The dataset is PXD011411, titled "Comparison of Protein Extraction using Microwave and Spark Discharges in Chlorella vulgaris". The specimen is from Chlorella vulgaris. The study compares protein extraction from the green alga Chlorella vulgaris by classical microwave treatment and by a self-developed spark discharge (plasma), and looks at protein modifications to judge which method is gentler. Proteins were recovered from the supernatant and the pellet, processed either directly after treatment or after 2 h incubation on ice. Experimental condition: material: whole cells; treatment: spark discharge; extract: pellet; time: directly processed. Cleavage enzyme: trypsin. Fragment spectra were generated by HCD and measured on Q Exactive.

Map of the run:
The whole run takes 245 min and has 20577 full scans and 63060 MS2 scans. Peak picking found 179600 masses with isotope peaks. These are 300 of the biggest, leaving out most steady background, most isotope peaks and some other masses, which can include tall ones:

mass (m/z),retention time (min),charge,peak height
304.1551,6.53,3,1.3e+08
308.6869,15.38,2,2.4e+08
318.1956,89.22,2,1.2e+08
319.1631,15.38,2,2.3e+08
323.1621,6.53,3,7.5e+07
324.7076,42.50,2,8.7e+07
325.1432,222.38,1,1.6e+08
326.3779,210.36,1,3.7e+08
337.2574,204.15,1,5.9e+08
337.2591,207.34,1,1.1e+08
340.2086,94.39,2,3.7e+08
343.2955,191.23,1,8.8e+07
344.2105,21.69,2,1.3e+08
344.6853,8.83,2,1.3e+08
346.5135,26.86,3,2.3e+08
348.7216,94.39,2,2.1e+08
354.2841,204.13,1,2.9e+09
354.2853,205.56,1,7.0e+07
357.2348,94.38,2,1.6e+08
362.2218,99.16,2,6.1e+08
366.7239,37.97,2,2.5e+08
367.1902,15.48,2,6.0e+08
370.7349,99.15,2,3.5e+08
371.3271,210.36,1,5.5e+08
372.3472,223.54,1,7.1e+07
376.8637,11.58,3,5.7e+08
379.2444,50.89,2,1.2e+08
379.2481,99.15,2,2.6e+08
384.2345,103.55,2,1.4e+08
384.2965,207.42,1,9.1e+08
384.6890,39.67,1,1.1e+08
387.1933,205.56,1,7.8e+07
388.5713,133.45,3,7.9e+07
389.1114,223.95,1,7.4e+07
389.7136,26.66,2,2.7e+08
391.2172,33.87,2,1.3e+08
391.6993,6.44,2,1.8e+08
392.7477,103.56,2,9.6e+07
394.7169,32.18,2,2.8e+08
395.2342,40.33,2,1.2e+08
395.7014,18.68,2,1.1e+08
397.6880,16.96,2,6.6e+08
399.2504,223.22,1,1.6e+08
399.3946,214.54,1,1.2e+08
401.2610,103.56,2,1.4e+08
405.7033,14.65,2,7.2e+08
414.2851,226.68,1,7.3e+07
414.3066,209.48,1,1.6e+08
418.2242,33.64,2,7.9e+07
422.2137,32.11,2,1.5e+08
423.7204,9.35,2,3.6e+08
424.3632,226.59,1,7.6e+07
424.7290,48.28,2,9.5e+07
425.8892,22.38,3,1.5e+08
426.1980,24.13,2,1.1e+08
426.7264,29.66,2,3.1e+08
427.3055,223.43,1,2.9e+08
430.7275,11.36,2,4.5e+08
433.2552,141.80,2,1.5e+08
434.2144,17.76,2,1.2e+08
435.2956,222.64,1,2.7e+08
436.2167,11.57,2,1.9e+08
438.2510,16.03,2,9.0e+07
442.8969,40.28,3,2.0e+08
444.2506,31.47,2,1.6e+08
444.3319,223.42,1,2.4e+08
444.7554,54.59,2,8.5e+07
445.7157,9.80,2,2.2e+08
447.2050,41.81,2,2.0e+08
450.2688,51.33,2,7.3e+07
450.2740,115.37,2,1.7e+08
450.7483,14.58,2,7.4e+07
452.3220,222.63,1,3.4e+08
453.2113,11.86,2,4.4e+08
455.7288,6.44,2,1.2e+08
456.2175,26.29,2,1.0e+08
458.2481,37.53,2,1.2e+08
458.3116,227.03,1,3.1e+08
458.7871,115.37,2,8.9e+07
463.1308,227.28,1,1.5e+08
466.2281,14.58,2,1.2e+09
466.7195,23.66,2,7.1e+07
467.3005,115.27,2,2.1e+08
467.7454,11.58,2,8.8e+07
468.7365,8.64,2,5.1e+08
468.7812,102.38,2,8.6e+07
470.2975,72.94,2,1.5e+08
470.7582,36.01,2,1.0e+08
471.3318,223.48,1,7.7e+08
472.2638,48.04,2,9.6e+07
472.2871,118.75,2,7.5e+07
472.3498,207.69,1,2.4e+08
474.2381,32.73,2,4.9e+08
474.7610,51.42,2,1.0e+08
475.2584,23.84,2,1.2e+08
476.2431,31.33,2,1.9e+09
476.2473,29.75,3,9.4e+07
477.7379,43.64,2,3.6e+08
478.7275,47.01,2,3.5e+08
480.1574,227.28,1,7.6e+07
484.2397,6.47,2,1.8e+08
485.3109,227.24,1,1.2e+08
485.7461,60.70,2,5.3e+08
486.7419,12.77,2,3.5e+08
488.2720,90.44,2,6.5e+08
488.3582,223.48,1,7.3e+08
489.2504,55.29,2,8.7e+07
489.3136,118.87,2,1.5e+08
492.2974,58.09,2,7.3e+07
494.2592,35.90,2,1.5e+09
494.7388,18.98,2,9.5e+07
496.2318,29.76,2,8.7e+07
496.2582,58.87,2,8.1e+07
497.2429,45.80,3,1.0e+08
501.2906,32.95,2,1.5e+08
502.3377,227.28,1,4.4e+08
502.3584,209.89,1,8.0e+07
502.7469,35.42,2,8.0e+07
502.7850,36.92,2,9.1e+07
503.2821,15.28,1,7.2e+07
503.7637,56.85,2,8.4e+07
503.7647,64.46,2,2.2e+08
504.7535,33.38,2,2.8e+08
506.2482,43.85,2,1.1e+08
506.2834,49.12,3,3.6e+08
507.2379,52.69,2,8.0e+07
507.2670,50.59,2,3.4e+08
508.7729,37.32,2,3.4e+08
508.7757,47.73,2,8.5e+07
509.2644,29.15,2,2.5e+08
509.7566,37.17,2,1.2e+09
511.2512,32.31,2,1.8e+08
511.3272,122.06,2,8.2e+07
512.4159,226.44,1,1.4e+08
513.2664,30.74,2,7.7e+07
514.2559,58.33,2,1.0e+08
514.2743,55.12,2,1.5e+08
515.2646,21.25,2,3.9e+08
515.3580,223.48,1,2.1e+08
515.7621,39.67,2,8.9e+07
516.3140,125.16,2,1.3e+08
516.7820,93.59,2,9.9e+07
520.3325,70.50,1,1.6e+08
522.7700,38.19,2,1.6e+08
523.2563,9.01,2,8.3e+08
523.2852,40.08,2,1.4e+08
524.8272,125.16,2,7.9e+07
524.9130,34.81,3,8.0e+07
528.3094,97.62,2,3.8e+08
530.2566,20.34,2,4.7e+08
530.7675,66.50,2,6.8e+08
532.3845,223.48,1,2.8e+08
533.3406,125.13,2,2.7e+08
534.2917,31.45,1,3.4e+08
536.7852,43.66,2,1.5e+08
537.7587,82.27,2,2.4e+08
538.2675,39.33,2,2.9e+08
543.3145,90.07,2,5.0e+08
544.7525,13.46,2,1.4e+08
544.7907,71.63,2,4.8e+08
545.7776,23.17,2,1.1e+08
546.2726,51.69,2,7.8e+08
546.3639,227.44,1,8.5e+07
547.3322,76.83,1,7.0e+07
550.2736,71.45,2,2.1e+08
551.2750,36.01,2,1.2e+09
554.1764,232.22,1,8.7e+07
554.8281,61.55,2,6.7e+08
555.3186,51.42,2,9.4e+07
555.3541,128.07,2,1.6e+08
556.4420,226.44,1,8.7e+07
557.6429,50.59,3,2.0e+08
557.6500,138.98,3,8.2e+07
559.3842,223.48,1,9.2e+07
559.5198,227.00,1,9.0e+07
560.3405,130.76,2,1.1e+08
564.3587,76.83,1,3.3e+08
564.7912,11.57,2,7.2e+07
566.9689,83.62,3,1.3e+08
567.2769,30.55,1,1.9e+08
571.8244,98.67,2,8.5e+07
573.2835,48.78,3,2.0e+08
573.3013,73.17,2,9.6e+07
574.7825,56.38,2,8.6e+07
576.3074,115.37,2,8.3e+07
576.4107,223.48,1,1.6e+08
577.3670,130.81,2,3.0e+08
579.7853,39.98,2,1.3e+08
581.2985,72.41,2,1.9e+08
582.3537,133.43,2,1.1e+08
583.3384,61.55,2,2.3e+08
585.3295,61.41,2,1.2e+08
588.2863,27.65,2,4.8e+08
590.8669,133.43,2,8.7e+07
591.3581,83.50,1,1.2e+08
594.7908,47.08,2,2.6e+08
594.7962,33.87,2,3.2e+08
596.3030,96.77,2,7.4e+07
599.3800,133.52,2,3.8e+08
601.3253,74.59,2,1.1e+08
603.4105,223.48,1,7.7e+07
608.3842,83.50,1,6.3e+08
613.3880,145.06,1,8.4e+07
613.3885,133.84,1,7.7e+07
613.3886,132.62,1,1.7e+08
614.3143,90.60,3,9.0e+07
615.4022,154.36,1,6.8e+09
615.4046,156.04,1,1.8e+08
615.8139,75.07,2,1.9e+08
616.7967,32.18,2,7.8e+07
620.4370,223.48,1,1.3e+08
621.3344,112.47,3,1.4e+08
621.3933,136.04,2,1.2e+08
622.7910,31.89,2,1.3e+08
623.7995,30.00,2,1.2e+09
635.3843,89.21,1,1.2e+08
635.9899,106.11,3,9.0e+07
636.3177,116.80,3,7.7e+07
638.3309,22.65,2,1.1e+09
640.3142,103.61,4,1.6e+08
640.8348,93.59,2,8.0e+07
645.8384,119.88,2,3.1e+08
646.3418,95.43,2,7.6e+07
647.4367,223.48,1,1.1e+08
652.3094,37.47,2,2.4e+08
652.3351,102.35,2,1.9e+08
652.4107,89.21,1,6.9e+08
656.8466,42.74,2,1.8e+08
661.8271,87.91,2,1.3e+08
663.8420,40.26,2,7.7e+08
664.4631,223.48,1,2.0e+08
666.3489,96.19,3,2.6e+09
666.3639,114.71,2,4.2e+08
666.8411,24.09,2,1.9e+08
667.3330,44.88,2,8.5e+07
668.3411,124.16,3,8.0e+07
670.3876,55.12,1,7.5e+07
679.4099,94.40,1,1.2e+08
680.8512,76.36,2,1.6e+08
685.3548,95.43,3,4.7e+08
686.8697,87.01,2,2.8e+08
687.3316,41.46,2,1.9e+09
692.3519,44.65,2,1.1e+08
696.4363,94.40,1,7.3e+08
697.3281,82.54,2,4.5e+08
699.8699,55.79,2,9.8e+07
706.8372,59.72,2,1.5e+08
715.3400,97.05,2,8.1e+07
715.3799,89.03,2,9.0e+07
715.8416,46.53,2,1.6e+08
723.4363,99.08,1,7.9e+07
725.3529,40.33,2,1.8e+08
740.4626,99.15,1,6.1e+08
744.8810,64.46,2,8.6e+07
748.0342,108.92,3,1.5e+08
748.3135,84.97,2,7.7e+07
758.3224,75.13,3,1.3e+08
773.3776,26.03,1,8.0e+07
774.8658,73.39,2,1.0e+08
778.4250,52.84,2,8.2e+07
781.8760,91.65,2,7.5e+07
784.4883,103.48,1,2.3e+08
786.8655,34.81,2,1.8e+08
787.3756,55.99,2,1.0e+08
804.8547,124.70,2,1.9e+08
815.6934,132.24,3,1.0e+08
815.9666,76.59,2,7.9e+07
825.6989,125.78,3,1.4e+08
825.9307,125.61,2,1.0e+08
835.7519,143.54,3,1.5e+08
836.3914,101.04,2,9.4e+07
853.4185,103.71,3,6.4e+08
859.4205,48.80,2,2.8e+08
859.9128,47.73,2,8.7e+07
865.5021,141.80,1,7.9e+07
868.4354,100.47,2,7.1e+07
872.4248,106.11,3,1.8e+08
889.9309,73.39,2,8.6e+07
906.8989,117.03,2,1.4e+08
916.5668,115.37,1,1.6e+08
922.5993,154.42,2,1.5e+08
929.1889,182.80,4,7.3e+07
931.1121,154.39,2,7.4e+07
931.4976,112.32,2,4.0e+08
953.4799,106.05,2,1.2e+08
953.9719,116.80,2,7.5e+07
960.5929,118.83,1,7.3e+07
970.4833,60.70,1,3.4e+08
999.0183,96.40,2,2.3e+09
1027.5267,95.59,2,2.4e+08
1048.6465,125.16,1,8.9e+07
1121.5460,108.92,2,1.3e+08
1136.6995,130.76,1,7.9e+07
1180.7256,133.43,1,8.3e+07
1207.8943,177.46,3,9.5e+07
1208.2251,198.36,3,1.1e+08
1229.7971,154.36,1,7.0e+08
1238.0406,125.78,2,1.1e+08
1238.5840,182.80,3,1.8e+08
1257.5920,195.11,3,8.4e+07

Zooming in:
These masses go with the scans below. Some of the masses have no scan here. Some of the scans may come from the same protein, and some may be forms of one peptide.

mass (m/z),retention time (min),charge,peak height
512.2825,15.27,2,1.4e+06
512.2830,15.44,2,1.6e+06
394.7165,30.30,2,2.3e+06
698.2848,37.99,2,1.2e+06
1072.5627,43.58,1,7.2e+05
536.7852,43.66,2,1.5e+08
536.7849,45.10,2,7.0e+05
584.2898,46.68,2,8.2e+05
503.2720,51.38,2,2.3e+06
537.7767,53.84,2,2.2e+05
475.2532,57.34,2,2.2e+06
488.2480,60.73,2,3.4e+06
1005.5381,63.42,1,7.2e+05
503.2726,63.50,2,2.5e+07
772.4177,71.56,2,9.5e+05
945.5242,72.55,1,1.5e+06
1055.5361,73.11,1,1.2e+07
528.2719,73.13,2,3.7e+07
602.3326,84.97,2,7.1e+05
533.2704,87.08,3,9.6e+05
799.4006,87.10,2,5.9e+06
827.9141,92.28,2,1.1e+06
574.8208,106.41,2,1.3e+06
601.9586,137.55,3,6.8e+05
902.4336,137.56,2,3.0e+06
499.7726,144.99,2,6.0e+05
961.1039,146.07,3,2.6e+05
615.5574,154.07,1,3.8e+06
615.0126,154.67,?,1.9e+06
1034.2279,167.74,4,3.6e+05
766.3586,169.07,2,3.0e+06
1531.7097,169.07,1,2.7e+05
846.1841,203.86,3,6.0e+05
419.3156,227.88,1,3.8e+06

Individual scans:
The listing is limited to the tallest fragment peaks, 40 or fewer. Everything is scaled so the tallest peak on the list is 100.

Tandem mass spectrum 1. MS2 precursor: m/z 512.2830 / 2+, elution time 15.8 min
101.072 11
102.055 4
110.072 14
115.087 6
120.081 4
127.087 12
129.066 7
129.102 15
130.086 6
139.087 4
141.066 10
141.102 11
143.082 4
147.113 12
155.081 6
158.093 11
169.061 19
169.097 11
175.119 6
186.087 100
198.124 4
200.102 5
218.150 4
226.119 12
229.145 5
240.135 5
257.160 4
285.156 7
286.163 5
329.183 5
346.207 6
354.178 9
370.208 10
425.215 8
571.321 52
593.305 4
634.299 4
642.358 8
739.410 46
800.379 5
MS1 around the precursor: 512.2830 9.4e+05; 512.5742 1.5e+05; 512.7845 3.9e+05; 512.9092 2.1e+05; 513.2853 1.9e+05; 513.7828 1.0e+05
Likeliest peptide: ANVPAPQQAK 0.98
From: Eukaryotic translation initiation factor 3 30 kDa subunit (D9Q98_008532, A0A9D4TI92)
Fragment assignments: b2 at 186.087, y5 at 571.321, y7 at 739.410, b2-NH3 at 169.061, y1-H2O at 129.102, y1 at 147.113, int PQ at 226.119, int PA-CO at 141.102, int PA at 169.097, imm Q at 101.072, a2 at 158.093, y7++ at 370.208, int PQQ at 354.178, y6 at 642.358, int APQQ at 425.215, b3 at 285.156, y1-NH3 at 130.086, y3 at 346.207, y5++ at 286.163, y3-NH3 at 329.183, int QA at 200.102, int PQ-CO at 198.124, y2 at 218.150, int PAPQQA at 593.305, a3 at 257.160

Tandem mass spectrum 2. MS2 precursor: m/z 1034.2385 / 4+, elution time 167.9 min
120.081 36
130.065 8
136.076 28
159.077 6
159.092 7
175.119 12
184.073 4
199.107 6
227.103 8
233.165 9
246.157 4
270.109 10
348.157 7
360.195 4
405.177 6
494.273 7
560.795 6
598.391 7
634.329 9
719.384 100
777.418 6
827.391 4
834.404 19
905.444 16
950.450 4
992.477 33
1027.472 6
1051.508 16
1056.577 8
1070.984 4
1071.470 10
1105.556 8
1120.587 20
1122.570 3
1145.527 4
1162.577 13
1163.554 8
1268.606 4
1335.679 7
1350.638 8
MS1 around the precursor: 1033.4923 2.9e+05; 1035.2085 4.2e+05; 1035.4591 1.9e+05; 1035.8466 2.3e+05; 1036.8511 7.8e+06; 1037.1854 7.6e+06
Likeliest peptide: not identified

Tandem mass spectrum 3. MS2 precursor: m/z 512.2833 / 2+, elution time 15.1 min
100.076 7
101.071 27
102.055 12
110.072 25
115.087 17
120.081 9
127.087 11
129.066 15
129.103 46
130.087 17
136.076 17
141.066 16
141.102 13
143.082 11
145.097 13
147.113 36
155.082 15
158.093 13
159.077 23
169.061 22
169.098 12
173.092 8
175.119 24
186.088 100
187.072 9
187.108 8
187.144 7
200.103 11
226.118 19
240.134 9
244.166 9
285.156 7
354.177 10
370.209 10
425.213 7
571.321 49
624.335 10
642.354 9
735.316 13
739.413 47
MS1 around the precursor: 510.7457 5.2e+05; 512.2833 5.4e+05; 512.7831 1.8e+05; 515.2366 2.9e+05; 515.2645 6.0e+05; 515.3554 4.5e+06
The same precursor as scan 1. Recurring here: that scan's b2, b3, y1, y5, y6, y7 and y7++.
Likeliest peptide: ANVPAPQQAK 0.90
From: Eukaryotic translation initiation factor 3 30 kDa subunit (D9Q98_008532, A0A9D4TI92)
Fragment assignments: b2 at 186.088, y5 at 571.321, y7 at 739.413, y1-H2O at 129.103, y1 at 147.113, imm Q at 101.071, b2-NH3 at 169.061, int PQ at 226.118, y1-NH3 at 130.087, a2 at 158.093, int PA-CO at 141.102, int PA at 169.098, int QA at 200.103, y7++ at 370.209, int PQQ at 354.177, y6 at 642.354, b3 at 285.156, int APQQ at 425.213

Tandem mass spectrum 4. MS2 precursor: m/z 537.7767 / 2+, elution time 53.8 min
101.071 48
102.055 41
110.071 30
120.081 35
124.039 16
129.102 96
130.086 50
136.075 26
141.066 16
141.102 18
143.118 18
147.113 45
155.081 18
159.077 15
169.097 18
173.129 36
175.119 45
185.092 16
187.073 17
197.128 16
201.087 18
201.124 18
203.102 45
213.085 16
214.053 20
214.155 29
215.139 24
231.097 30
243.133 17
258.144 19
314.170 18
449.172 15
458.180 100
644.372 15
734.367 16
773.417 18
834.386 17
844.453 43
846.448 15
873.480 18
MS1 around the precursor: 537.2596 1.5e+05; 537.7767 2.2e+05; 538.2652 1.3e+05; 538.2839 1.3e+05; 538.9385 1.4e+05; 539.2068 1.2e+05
Likeliest peptide: TEAELQEVR 0.40 or TEAEELLNR 0.35
Different peptides fit this precursor.
Fragment assignments, taking the likeliest candidate: imm Q at 101.071, y1 at 175.119, a2 at 203.102, y7 at 844.453, imm E at 102.055, b2 at 231.097, y6 at 773.417, b2-H2O at 213.085, y5 at 644.372

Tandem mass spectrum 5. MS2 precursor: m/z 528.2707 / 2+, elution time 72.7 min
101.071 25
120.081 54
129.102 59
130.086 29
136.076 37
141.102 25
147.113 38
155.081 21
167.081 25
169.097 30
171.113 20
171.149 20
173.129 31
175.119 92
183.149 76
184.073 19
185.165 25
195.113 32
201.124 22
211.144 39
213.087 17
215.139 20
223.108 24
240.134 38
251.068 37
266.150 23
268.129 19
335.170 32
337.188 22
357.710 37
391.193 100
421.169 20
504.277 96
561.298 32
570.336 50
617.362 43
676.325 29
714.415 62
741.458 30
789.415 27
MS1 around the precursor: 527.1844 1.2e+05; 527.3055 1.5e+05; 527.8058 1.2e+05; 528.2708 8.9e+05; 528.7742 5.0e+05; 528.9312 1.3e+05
Likeliest peptide: [Gln->pyro-Glu]-QETPLITDR 0.99
From: Cytochrome b559 subunit alpha (psbE, P56309)
Fragment assignments: y3 at 391.193, y4 at 504.277, y1 at 175.119, y6 at 714.415, y5 at 617.362, y6++ at 357.710, imm Q at 101.071, b4-H2O at 421.169, a2 at 213.087

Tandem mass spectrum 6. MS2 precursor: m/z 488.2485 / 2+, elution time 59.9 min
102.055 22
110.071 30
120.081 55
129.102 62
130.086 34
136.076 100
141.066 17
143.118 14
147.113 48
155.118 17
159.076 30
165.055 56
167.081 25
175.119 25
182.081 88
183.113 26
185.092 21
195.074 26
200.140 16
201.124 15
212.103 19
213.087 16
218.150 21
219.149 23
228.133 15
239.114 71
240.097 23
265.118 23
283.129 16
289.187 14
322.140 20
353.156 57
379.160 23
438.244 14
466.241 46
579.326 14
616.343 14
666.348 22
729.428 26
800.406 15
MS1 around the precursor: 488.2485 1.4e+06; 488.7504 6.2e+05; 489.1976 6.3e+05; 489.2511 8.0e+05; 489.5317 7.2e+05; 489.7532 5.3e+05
Likeliest peptide: THNILGGTY 0.99
From: Chlorophyll a-b binding protein, chloroplastic (D9Q98_005970, A0A9D4TWM0)
Fragment assignments: imm Y at 136.076, y1 at 182.081, b2 at 239.114, b3 at 353.156, b4 at 466.241, int GT at 159.076, imm H at 110.071, y4-H2O at 379.160, y2-H2O at 265.118, y3-H2O at 322.140, int GT-H2O at 141.066, y2 at 283.129, int NI-CO at 200.140, int NI at 228.133, a4 at 438.244, b5 at 579.326

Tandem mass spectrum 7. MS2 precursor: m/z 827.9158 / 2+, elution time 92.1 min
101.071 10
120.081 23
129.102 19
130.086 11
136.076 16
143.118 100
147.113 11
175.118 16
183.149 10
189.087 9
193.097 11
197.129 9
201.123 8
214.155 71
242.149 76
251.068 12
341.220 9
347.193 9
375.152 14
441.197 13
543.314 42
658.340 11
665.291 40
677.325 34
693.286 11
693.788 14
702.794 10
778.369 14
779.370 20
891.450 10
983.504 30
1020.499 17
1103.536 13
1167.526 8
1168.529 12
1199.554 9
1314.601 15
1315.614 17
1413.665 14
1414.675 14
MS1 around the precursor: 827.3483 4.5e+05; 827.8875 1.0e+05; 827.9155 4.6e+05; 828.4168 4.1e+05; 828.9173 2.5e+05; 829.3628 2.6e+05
Likeliest peptide: [Carbamidomethyl]-LAVDDTPLDDPVAEK 0.65
From: Eukaryotic translation initiation factor 3 30 kDa subunit (D9Q98_008532, A0A9D4TI92), if the peptide is right
Fragment assignments: a1 at 143.118, b2 at 242.149, a2 at 214.155, y5 at 543.314, y9 at 983.504, y1-H2O at 129.102, y12 M+1 at 1315.614, y12 at 1314.601, y13 M+1 at 1414.675, y13 at 1413.665, int PLDD at 441.197, y6 at 658.340, y1 at 147.113, y1-NH3 at 130.086, y3 at 347.193, b3 at 341.220, int PV at 197.129

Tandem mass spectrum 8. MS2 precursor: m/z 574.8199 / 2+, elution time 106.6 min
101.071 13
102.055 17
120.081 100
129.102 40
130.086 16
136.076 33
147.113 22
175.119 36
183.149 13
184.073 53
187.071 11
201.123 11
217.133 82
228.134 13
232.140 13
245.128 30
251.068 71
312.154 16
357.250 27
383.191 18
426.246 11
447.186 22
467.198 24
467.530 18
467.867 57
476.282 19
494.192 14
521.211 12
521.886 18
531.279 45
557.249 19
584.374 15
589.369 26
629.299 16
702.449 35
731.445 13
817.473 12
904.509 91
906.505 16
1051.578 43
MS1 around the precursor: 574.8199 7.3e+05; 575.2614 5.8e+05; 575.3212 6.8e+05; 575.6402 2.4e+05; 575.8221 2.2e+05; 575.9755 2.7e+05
Likeliest peptide: PFSDILTSIR 0.99
From: Cytochrome b559 subunit alpha (psbE, P56309)
Fragment assignments: imm F at 120.081, y8 at 904.509, a2 at 217.133, y9 at 1051.578, y1 at 175.119, y6 at 702.449, b2 at 245.128, y5 at 589.369, b4 at 447.186, y4 at 476.282, y7 at 817.473, int SI at 201.123

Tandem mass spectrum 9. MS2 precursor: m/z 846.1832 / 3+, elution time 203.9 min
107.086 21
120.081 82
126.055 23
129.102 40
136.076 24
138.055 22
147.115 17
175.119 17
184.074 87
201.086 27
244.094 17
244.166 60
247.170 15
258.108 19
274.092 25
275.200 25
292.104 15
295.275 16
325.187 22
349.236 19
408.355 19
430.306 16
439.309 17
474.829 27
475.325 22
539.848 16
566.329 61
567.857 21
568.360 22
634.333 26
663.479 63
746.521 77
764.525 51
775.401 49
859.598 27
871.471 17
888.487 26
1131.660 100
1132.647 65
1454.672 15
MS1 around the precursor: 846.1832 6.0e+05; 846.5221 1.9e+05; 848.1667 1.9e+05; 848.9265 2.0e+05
Likeliest peptide: not identified

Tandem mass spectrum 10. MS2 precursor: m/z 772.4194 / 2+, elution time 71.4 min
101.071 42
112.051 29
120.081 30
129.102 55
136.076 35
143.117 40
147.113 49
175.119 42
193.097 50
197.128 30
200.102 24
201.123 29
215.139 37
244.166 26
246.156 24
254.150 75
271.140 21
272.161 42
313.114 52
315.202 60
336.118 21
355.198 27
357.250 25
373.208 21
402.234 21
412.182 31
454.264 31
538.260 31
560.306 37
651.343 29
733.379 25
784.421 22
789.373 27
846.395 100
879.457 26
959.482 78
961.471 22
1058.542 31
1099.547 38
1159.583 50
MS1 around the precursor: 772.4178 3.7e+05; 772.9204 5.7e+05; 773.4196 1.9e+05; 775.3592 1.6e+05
Likeliest peptide: LTGITVIGGGDGTSPAK 0.99
From: PITH domain-containing protein (D9Q98_000384, A0A9D4TYB2)
Fragment assignments: y10 at 846.395, y11 at 959.482, b3-H2O at 254.150, y3 at 315.202, y1-H2O at 129.102, y13 at 1159.583, y1 at 147.113, b3 at 272.161, y6 at 560.306, b2 at 215.139, y12 at 1058.542, b2-H2O at 197.128, y2-NH3 at 201.123, y9 at 789.373, a3 at 244.166, y4 at 402.234, int TGIT at 373.208

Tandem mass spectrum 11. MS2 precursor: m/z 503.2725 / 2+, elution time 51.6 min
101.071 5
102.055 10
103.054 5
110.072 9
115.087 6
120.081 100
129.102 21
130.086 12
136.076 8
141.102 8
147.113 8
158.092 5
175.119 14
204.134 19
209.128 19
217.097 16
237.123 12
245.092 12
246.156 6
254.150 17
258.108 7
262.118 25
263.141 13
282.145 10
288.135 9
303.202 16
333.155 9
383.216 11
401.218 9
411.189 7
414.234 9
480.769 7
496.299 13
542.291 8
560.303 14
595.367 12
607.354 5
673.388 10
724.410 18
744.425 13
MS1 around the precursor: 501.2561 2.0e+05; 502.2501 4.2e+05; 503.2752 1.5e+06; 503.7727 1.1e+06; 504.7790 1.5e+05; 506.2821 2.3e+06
Likeliest peptide: unassigned

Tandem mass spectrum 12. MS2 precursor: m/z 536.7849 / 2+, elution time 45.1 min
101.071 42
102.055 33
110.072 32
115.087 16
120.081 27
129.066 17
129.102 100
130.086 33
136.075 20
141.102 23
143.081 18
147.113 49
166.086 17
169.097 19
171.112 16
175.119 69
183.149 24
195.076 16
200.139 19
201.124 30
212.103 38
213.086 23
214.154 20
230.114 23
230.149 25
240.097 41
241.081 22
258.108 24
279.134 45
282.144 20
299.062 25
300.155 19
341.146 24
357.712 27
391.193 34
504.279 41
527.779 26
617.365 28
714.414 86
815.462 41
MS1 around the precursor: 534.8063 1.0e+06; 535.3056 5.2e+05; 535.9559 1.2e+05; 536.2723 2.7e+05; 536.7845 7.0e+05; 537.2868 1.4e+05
Against scan 5, this peptide measures about 17.03 Da heavier. The peaks in common include scan 5's y1, y3, y4, y5, y6 and y6++.
Likeliest peptide: QETPLITDR 0.99
From: Cytochrome b559 subunit alpha (psbE, P56309)
Fragment assignments: y6 at 714.414, y1 at 175.119, a1 at 101.071, y7 at 815.462, y4 at 504.279, b2-H2O at 240.097, y3 at 391.193, imm E at 102.055, y5 at 617.365, y6++ at 357.712, p-H2O++ at 527.779, b3-H2O at 341.146, b2 at 258.108, a2 at 230.114, b2-NH3 at 241.081

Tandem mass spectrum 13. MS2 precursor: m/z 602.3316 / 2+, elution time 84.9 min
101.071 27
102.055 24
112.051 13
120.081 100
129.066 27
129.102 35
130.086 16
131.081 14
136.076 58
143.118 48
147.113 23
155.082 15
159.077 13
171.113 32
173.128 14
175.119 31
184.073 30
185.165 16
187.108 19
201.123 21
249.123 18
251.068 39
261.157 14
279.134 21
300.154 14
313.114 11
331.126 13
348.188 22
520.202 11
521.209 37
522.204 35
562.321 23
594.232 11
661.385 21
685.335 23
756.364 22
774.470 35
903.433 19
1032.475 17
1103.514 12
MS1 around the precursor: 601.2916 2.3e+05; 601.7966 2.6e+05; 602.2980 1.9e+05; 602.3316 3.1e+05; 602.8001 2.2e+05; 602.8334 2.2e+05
Likeliest peptide: GASDVLVTLSGGK 0.99
From: PDZ domain-containing protein (D9Q98_008571, A0A9D4YU29)
Fragment assignments: y1-H2O at 129.102, y8 at 774.470, b2 at 129.066, a2 at 101.071, y6 at 562.321, y1 at 147.113, y4 at 348.188, y7 at 661.385, y2-NH3 at 187.108, y1-NH3 at 130.086, y3 at 261.157, b4 at 331.126, b4-H2O at 313.114
Probable co-eluting peptide: VAEFAFEYAR/2 at m/z 601.79, with b2 at 171.113, y1 at 175.119, b3 at 300.154, y5 at 685.335, y6 at 756.364, y7 at 903.433, y8 at 1032.475, y9 at 1103.514

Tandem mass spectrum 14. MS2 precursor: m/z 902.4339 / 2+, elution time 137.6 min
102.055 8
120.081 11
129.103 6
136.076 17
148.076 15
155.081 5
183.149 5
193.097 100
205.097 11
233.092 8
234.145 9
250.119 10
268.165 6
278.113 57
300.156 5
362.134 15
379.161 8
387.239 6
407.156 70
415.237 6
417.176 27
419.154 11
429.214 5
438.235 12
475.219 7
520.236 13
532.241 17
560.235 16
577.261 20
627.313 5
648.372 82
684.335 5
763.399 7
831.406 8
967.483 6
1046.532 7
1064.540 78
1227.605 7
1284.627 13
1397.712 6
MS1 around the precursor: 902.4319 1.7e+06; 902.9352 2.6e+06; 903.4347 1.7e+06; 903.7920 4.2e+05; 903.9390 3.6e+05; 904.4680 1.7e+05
Likeliest peptide: [Carbamidomethyl]-YGELGYPGFDPLGFSK 0.70
From: Chlorophyll a-b binding protein, chloroplastic (D9Q98_005970, A0A9D4TWM0), if the peptide is right
Fragment assignments: a1 at 193.097, y6 at 648.372, y10 at 1064.540, b3 at 407.156, b2 at 278.113, int PGFD at 417.176, b5 at 577.261, imm Y at 136.076, b4 at 520.236, y12 at 1284.627, y4 at 438.235, imm F at 120.081, int GF at 205.097, a2 at 250.119, y2 at 234.145, imm E at 102.055, a3 at 379.161, y7 at 763.399, y10-H2O at 1046.532, y11 at 1227.605, int PLG at 268.165, y9 at 967.483, y1-H2O at 129.103, int PLGF at 415.237, y13 at 1397.712, int PGFDPL at 627.313, int GEL at 300.156, int PG at 155.081

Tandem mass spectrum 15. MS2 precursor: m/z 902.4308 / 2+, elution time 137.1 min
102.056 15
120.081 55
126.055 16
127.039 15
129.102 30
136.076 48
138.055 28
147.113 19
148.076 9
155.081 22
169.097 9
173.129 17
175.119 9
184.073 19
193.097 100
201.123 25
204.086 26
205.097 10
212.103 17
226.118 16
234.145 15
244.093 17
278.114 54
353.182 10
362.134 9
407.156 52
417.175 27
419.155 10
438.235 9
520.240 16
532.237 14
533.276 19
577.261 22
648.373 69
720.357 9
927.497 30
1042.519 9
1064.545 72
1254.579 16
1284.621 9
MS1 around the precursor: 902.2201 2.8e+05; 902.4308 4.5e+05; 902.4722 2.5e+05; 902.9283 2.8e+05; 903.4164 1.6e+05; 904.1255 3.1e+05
Likeliest peptide: [Carbamidomethyl]-YGELGYPGFDPLGFSK 0.75
From: Chlorophyll a-b binding protein, chloroplastic (D9Q98_005970, A0A9D4TWM0), if the peptide is right
Fragment assignments: a1 at 193.097, y10 at 1064.545, y6 at 648.373, imm F at 120.081, b2 at 278.114, b3 at 407.156, imm Y at 136.076, y1-H2O at 129.102, int PGFD at 417.175, b5 at 577.261, int PG at 155.081, y1 at 147.113, b4 at 520.240, y2 at 234.145, imm E at 102.056, int GF at 205.097, y4 at 438.235, y12 at 1284.621

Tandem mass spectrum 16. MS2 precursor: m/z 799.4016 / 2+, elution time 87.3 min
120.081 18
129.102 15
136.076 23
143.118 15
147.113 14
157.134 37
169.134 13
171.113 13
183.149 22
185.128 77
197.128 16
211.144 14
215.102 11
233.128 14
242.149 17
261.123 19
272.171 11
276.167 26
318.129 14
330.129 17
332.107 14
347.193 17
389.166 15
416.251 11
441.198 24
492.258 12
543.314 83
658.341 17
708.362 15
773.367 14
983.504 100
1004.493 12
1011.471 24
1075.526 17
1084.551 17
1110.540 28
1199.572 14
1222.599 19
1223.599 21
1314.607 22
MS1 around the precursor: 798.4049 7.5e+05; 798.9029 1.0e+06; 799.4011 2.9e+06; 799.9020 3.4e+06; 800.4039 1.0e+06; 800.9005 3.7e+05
Likeliest peptide: LAVDDTPLDDPVAEK 0.99
From: Eukaryotic translation initiation factor 3 30 kDa subunit (D9Q98_008532, A0A9D4TI92)
Fragment assignments: y9 at 983.504, y5 at 543.314, b2 at 185.128, a2 at 157.134, int PLDD at 441.198, int PL-CO at 183.149, y12 at 1314.607, y3 at 347.193, y6 at 658.341, int VDD at 330.129, y10 at 1084.551, int PV at 197.128, int AV-CO at 143.118, y1-H2O at 129.102, int DDT at 332.107, y7 at 773.367, y1 at 147.113, y11 at 1199.572, int PL at 211.144, int AV at 171.113, int PV-CO at 169.134, y9++ at 492.258, int VD at 215.102

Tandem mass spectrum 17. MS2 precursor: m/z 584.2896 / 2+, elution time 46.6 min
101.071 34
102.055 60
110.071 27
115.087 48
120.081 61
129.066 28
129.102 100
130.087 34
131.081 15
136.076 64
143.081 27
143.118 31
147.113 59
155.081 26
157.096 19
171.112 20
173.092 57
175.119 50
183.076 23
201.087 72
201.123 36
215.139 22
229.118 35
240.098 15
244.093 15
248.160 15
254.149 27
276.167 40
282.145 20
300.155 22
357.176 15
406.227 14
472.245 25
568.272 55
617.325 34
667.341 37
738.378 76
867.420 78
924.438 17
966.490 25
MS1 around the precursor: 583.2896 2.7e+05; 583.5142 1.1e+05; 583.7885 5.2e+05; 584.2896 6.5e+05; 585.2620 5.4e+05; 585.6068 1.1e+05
Likeliest peptide: EAVEAVYETR via the M+1 peak 0.99
From: PITH domain-containing protein (D9Q98_000384, A0A9D4TYB2)
Fragment assignments: y7 at 867.420, y6 at 738.378, b2 at 201.087, imm Y at 136.076, a1 at 102.055, a2 at 173.092, y4 at 568.272, y1 at 175.119, y2 at 276.167, y5 at 667.341, int VE-CO at 201.123, int VE at 229.118, int AV-CO at 143.118, y8 at 966.490, b2-H2O at 183.076, b3 at 300.155, int AV at 171.112, b3-H2O at 282.145

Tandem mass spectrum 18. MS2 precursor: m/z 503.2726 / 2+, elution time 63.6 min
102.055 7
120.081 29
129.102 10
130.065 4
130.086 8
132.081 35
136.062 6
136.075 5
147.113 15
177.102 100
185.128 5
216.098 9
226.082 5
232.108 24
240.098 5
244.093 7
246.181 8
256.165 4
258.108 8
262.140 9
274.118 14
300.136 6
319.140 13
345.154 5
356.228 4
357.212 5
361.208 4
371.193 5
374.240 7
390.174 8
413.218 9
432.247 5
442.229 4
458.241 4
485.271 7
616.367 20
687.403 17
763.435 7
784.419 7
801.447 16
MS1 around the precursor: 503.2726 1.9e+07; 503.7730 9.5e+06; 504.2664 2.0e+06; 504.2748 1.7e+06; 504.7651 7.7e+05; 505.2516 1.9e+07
Likeliest peptide: [Carbamidomethyl]-FNALEQVK 0.90
From: Cytochrome b559 subunit alpha (psbE, P56309)
Fragment assignments: a1 at 177.102, imm F at 120.081, y5 at 616.367, y6 at 687.403, y7 at 801.447, y1 at 147.113, b2 at 319.140, y1-H2O at 129.102, y2 at 246.181, y1-NH3 at 130.086, b3 at 390.174, int EQ at 258.108, y7-NH3 at 784.419, imm E at 102.055, y3 at 374.240, y4-H2O at 485.271, int LEQ at 371.193, int AL at 185.128, y3-NH3 at 357.212, int EQ-H2O at 240.098, y3-H2O at 356.228, int ALEQ at 442.229

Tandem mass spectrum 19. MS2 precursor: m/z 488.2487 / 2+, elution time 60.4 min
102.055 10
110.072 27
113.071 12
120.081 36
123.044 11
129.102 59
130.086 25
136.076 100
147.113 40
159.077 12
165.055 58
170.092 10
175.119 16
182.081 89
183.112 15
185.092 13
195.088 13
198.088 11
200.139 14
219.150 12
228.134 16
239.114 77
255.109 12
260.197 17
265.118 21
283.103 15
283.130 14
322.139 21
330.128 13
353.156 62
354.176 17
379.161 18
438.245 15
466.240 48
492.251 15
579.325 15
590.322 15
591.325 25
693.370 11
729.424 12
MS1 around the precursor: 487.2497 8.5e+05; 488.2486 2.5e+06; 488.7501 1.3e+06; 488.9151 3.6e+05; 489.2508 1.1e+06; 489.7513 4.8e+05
The same precursor as scan 6. Shared peaks include scan 6's b2, b3, b4, b5, y1 and y2.
Likeliest peptide: THNILGGTY 0.99
From: Chlorophyll a-b binding protein, chloroplastic (D9Q98_005970, A0A9D4TWM0)
Fragment assignments: imm Y at 136.076, y1 at 182.081, b2 at 239.114, b3 at 353.156, b4 at 466.240, imm H at 110.072, y2-H2O at 265.118, y3-H2O at 322.139, y4-H2O at 379.161, int NI at 228.134, a4 at 438.245, b5 at 579.325, int NI-CO at 200.139, y2 at 283.130, int GT at 159.077, b7 at 693.370

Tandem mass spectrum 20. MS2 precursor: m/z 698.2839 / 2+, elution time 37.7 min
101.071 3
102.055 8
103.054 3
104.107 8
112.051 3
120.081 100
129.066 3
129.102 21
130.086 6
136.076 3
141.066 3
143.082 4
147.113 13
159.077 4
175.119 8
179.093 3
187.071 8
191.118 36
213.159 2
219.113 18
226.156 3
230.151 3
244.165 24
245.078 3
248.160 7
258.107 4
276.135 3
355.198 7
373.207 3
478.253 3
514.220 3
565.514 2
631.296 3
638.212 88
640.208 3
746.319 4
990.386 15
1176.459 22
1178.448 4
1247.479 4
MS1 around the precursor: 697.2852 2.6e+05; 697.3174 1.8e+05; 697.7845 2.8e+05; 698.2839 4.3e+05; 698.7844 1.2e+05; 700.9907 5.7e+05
Likeliest peptide: FAGEDEDEEEPK via the M+1 peak 0.99
From: Eukaryotic translation initiation factor 3 30 kDa subunit (D9Q98_008532, A0A9D4TI92)
Fragment assignments: imm F at 120.081, a2 at 191.118, y2 at 244.165, y10 at 1176.459, y1-H2O at 129.102, b2 at 219.113, y8 at 990.386, y1 at 147.113, int GE at 187.071, imm E at 102.055, y3-H2O at 355.198, y1-NH3 at 130.086, y11 at 1247.479, int GE-CO at 159.077, y6 at 746.319, int AGE at 258.107, int AG-CO at 101.071, int ED at 245.078, y3 at 373.207, y2-H2O at 226.156, int AG at 129.066, b3 at 276.135, y5 at 631.296

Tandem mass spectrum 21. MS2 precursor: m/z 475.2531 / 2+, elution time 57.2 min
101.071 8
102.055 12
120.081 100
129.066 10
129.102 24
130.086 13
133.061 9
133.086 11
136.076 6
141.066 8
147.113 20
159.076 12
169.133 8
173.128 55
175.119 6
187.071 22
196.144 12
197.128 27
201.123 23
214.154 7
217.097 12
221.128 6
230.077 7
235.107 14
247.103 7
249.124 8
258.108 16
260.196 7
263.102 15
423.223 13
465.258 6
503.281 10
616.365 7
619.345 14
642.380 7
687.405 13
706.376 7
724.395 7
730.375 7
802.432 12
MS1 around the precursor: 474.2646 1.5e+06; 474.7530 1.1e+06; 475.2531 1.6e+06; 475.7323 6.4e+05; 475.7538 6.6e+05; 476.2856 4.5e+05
Against scan 18, the neutral mass is about 56.04 Da lighter. Recurring here: scan 18's y1, y5 and y6. Moved by the same mass: that scan's b2 to 263.102.
Likeliest peptide: FN[Deamidated]ALEQVK 0.99
From: Cytochrome b559 subunit alpha (psbE, P56309)
Fragment assignments: imm F at 120.081, y1-H2O at 129.102, y1 at 147.113, b2 at 263.102, a2 at 235.107, y1-NH3 at 130.086, y6 at 687.405, y7 at 802.432, imm E at 102.055, y4 at 503.281, imm Q at 101.071, y5 at 616.365

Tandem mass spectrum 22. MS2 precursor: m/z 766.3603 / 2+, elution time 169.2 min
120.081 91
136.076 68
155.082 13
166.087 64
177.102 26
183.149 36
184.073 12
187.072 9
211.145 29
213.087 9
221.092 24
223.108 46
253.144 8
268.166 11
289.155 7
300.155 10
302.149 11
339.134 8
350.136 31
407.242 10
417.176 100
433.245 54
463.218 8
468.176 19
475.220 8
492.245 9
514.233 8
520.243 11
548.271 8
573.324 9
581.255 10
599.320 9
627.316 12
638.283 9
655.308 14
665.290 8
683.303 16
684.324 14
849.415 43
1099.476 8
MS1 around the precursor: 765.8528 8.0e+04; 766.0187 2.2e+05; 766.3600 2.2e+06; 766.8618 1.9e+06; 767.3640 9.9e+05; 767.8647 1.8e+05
Likeliest peptide: YGELGYPGFDPLGF 0.99
From: Chlorophyll a-b binding protein, chloroplastic (D9Q98_005970, A0A9D4TWM0)
Fragment assignments: int PGFD at 417.176, imm F at 120.081, imm Y at 136.076, y1 at 166.087, y4 at 433.245, y2 at 223.108, y8 at 849.415, int PL-CO at 183.149, b3 at 350.136, int PL at 211.145, b2 at 221.092, b6 at 683.303, a6 at 655.308, int PG at 155.082, int PGFDPL at 627.316, int PGF at 302.149, b5 at 520.243, int PLG at 268.166, int GEL at 300.155, int GE at 187.072, int DP at 213.087, a5 at 492.245, b6-H2O at 665.290, int PGFDP at 514.233, b4 at 463.218, y5 at 548.271, b10 at 1099.476

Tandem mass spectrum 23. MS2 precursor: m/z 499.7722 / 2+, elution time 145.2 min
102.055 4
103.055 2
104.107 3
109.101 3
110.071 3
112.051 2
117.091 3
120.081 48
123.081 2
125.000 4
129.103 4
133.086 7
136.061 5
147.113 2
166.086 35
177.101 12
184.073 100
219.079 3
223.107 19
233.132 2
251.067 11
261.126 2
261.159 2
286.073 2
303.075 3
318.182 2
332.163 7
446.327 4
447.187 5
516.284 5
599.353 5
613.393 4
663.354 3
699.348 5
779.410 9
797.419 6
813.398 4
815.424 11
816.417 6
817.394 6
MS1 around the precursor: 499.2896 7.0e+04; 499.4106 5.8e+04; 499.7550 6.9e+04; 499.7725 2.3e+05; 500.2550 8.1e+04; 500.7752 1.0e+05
Likeliest peptide: LAM[Oxidation]LAFLGF 0.75 or LAM[Oxidation]LAFIGF 0.25
The sequence fits with Ile and with Leu.
From: Chlorophyll a-b binding protein, chloroplastic (D9Q98_005970, A0A9D4TWM0)
Fragment assignments, taking the likeliest candidate: imm F at 120.081, y1 at 166.086, y2 at 223.107, b3 at 332.163, b5 at 516.284, b6-CH4SO at 599.353, b6 at 663.354, y3-H2O at 318.182

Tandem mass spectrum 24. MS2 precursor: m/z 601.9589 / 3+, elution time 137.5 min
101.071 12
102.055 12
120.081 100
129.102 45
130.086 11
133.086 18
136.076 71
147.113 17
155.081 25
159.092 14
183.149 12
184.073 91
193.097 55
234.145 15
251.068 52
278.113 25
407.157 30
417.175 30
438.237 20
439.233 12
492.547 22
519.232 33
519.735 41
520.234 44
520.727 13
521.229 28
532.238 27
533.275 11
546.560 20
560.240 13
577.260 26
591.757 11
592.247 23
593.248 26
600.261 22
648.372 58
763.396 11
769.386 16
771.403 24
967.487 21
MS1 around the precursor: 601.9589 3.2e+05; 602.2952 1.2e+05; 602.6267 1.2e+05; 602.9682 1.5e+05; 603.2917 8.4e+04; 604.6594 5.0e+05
Likeliest peptide: [Carbamidomethyl]-YGELGYPGFDPLGFSK 0.75
From: Chlorophyll a-b binding protein, chloroplastic (D9Q98_005970, A0A9D4TWM0), if the peptide is right
Fragment assignments: imm F at 120.081, imm Y at 136.076, y6 at 648.372, a1 at 193.097, y1-H2O at 129.102, b3 at 407.157, int PGFD at 417.175, b5 at 577.260, int PG at 155.081, b2 at 278.113, y9 at 967.487, y4 at 438.237, y1 at 147.113, y2 at 234.145, imm E at 102.055, y7 at 763.396, y1-NH3 at 130.086

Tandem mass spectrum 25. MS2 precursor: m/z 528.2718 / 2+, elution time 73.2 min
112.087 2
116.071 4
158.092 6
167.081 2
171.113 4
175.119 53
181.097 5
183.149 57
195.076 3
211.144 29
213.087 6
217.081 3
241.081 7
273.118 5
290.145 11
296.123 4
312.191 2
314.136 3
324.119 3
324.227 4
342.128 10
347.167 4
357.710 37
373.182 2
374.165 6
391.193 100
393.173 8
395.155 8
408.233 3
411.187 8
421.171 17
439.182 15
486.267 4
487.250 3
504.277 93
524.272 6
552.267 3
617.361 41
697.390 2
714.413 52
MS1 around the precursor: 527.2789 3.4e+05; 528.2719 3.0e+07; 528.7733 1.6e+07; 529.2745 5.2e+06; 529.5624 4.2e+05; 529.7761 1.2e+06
Same precursor as scan 5. Recurring here: that scan's y1, y3, y4, y5, y6 and y6++.
Likeliest peptide: [Gln->pyro-Glu]-QETPLITDR 0.99
From: Cytochrome b559 subunit alpha (psbE, P56309)
Fragment assignments: y3 at 391.193, y4 at 504.277, int PL-CO at 183.149, y1 at 175.119, y6 at 714.413, y5 at 617.361, y6++ at 357.710, int PL at 211.144, b4-H2O at 421.171, b4 at 439.182, y2 at 290.145, b3 at 342.128, a4 at 411.187, b2 at 241.081, y3-NH3 at 374.165, a2 at 213.087, a5 at 524.272, y1-NH3 at 158.092, y2-NH3 at 273.118, int PLI at 324.227, y4-H2O at 486.267, b3-H2O at 324.119, y7++ at 408.233, b5 at 552.267, int TD at 217.081, y4-NH3 at 487.250, a3 at 314.136, imm R-NH3 at 112.087, int TPL at 312.191, y6-NH3 at 697.390, y3-H2O at 373.182

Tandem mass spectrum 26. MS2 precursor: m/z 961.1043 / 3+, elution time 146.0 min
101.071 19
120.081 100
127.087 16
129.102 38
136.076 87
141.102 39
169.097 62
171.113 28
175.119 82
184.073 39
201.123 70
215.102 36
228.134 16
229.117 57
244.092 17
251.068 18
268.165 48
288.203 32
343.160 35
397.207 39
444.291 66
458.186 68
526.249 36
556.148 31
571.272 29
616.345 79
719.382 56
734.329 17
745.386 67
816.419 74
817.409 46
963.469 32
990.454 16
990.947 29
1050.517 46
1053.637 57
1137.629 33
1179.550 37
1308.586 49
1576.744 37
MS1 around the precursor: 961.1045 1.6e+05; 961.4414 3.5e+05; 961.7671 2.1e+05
Likeliest peptide: DINDLYEDEQAPAVEESFAEGDGVLR 0.99
From: Uncharacterized protein (D9Q98_002731, A0A9D4TU09)
Fragment assignments: imm F at 120.081, imm Y at 136.076, y1 at 175.119, y6 at 616.345, y8 at 816.419, a2 at 201.123, b4 at 458.186, y7 at 745.386, y4 at 444.291, int AP at 169.097, b2 at 229.117, y12 at 1308.586, int PAV at 268.165, y10 at 1050.517, int AP-CO at 141.102, int PAVE at 397.207, y11 at 1179.550, int PAVEE at 526.249, b3 at 343.160, y2 at 288.203, b5 at 571.272, int AV at 171.113, imm Q at 101.071, b6 at 734.329, int IN at 228.134

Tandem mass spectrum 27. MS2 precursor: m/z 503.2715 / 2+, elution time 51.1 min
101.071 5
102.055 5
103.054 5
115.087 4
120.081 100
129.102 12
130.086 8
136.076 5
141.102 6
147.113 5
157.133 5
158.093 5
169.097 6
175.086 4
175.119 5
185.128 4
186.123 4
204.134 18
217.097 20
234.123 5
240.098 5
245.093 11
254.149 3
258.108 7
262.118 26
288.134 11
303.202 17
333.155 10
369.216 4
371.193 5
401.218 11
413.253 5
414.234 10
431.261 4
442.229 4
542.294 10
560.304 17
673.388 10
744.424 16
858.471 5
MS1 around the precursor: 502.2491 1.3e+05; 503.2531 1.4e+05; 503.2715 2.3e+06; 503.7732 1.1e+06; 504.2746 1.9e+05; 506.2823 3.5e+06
Likeliest peptide: no peptide assigned

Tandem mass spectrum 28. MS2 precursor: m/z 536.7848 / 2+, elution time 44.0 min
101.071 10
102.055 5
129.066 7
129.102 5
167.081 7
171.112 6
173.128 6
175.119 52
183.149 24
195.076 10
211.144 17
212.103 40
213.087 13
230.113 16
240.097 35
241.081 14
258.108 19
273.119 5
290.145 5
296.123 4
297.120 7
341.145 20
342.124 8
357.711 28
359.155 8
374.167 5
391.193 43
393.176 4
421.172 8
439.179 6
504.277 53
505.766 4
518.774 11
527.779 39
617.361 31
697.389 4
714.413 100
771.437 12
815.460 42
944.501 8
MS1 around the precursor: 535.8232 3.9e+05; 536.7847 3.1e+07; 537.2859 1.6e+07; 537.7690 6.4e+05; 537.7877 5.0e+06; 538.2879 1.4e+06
The same precursor as scan 12. Recurring here: that scan's b2, y1, y3, y4, y5, y6, y6++ and y7.
Likeliest peptide: QETPLITDR 0.99
From: Cytochrome b559 subunit alpha (psbE, P56309)
Fragment assignments: y6 at 714.413, y4 at 504.277, y1 at 175.119, y3 at 391.193, y7 at 815.460, p-H2O++ at 527.779, b2-H2O at 240.097, y5 at 617.361, y6++ at 357.711, int PL-CO at 183.149, b3-H2O at 341.145, b2 at 258.108, int PL at 211.144, a2 at 230.113, b2-NH3 at 241.081, a1 at 101.071, b3 at 359.155, y8 at 944.501, b4-NH3 at 439.179, y2-NH3 at 273.119, y3-NH3 at 374.167, imm E at 102.055, y2 at 290.145, y6-NH3 at 697.389

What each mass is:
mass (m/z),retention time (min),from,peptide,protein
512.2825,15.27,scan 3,ANVPAPQQAK,Eukaryotic translation initiation factor 3 30 kDa subunit (A0A9D4TI92)
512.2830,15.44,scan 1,ANVPAPQQAK,Eukaryotic translation initiation factor 3 30 kDa subunit (A0A9D4TI92)
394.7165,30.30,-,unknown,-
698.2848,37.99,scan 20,FAGEDEDEEEPK via the M+1 peak,Eukaryotic translation initiation factor 3 30 kDa subunit (A0A9D4TI92)
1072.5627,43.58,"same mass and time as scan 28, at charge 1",QETPLITDR,psbE
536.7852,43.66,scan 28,QETPLITDR,psbE
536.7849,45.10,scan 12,QETPLITDR,psbE
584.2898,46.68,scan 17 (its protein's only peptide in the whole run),EAVEAVYETR via the M+1 peak,PITH domain-containing protein (A0A9D4TYB2) (rests on one peptide)
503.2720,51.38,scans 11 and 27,unknown,-
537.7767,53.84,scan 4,TEAELQEVR (only a guess),-
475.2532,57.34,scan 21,FN[Deamidated]ALEQVK,psbE
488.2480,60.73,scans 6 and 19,THNILGGTY,"Chlorophyll a-b binding protein, chloroplastic (A0A9D4TWM0)"
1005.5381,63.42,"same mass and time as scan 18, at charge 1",[Carbamidomethyl]-FNALEQVK,psbE
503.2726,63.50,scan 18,[Carbamidomethyl]-FNALEQVK,psbE
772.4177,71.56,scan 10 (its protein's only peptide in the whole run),LTGITVIGGGDGTSPAK,PITH domain-containing protein (A0A9D4TYB2) (rests on one peptide)
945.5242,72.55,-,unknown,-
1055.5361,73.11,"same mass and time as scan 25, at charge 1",[Gln->pyro-Glu]-QETPLITDR,psbE
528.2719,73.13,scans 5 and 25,[Gln->pyro-Glu]-QETPLITDR,psbE
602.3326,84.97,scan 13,GASDVLVTLSGGK,PDZ domain-containing protein (A0A9D4YU29)
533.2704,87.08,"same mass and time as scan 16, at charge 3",LAVDDTPLDDPVAEK,Eukaryotic translation initiation factor 3 30 kDa subunit (A0A9D4TI92)
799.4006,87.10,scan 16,LAVDDTPLDDPVAEK,Eukaryotic translation initiation factor 3 30 kDa subunit (A0A9D4TI92)
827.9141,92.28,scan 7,[Carbamidomethyl]-LAVDDTPLDDPVAEK (uncertain),"Eukaryotic translation initiation factor 3 30 kDa subunit (A0A9D4TI92), if the peptide is right"
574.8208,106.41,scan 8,PFSDILTSIR,psbE
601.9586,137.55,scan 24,[Carbamidomethyl]-YGELGYPGFDPLGFSK (uncertain),"Chlorophyll a-b binding protein, chloroplastic (A0A9D4TWM0), if the peptide is right"
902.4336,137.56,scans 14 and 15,[Carbamidomethyl]-YGELGYPGFDPLGFSK (uncertain),"Chlorophyll a-b binding protein, chloroplastic (A0A9D4TWM0), if the peptide is right"
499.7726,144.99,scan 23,LAM[Oxidation]LAFLGF (I or L uncertain),"Chlorophyll a-b binding protein, chloroplastic (A0A9D4TWM0)"
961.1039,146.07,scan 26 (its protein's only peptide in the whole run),DINDLYEDEQAPAVEESFAEGDGVLR,Uncharacterized protein (A0A9D4TU09) (rests on one peptide)
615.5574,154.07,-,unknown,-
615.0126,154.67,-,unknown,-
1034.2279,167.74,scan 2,unknown,-
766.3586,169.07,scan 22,YGELGYPGFDPLGF,"Chlorophyll a-b binding protein, chloroplastic (A0A9D4TWM0)"
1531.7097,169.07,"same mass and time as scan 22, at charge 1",YGELGYPGFDPLGF,"Chlorophyll a-b binding protein, chloroplastic (A0A9D4TWM0)"
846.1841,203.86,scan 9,unknown,-
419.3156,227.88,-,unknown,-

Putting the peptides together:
- Scans 1, 3, 16 and 20: 3 peptides of Eukaryotic translation initiation factor 3 30 kDa subunit (D9Q98_008532, A0A9D4TI92). These scans cover residues 29-40, 43-52 and 69-83 of its 222 residues. Scan 7 may belong here too.
- Scans 5, 8, 12, 18, 21, 25 and 28: 3 peptides of Cytochrome b559 subunit alpha (psbE, P56309). These scans cover residues 9-18 and 61-77 of its 83 residues.
- Scans 6, 19, 22 and 23: 3 peptides of Chlorophyll a-b binding protein, chloroplastic (D9Q98_005970, A0A9D4TWM0). These scans cover residues 159-172, 190-198 and 239-247 of its 247 residues. Scans 14, 15 and 24 may belong here too.
- Scans 10 and 17: 2 peptides of PITH domain-containing protein (D9Q98_000384, A0A9D4TYB2). These scans cover residues 85-101 and 180-189 of its 210 residues.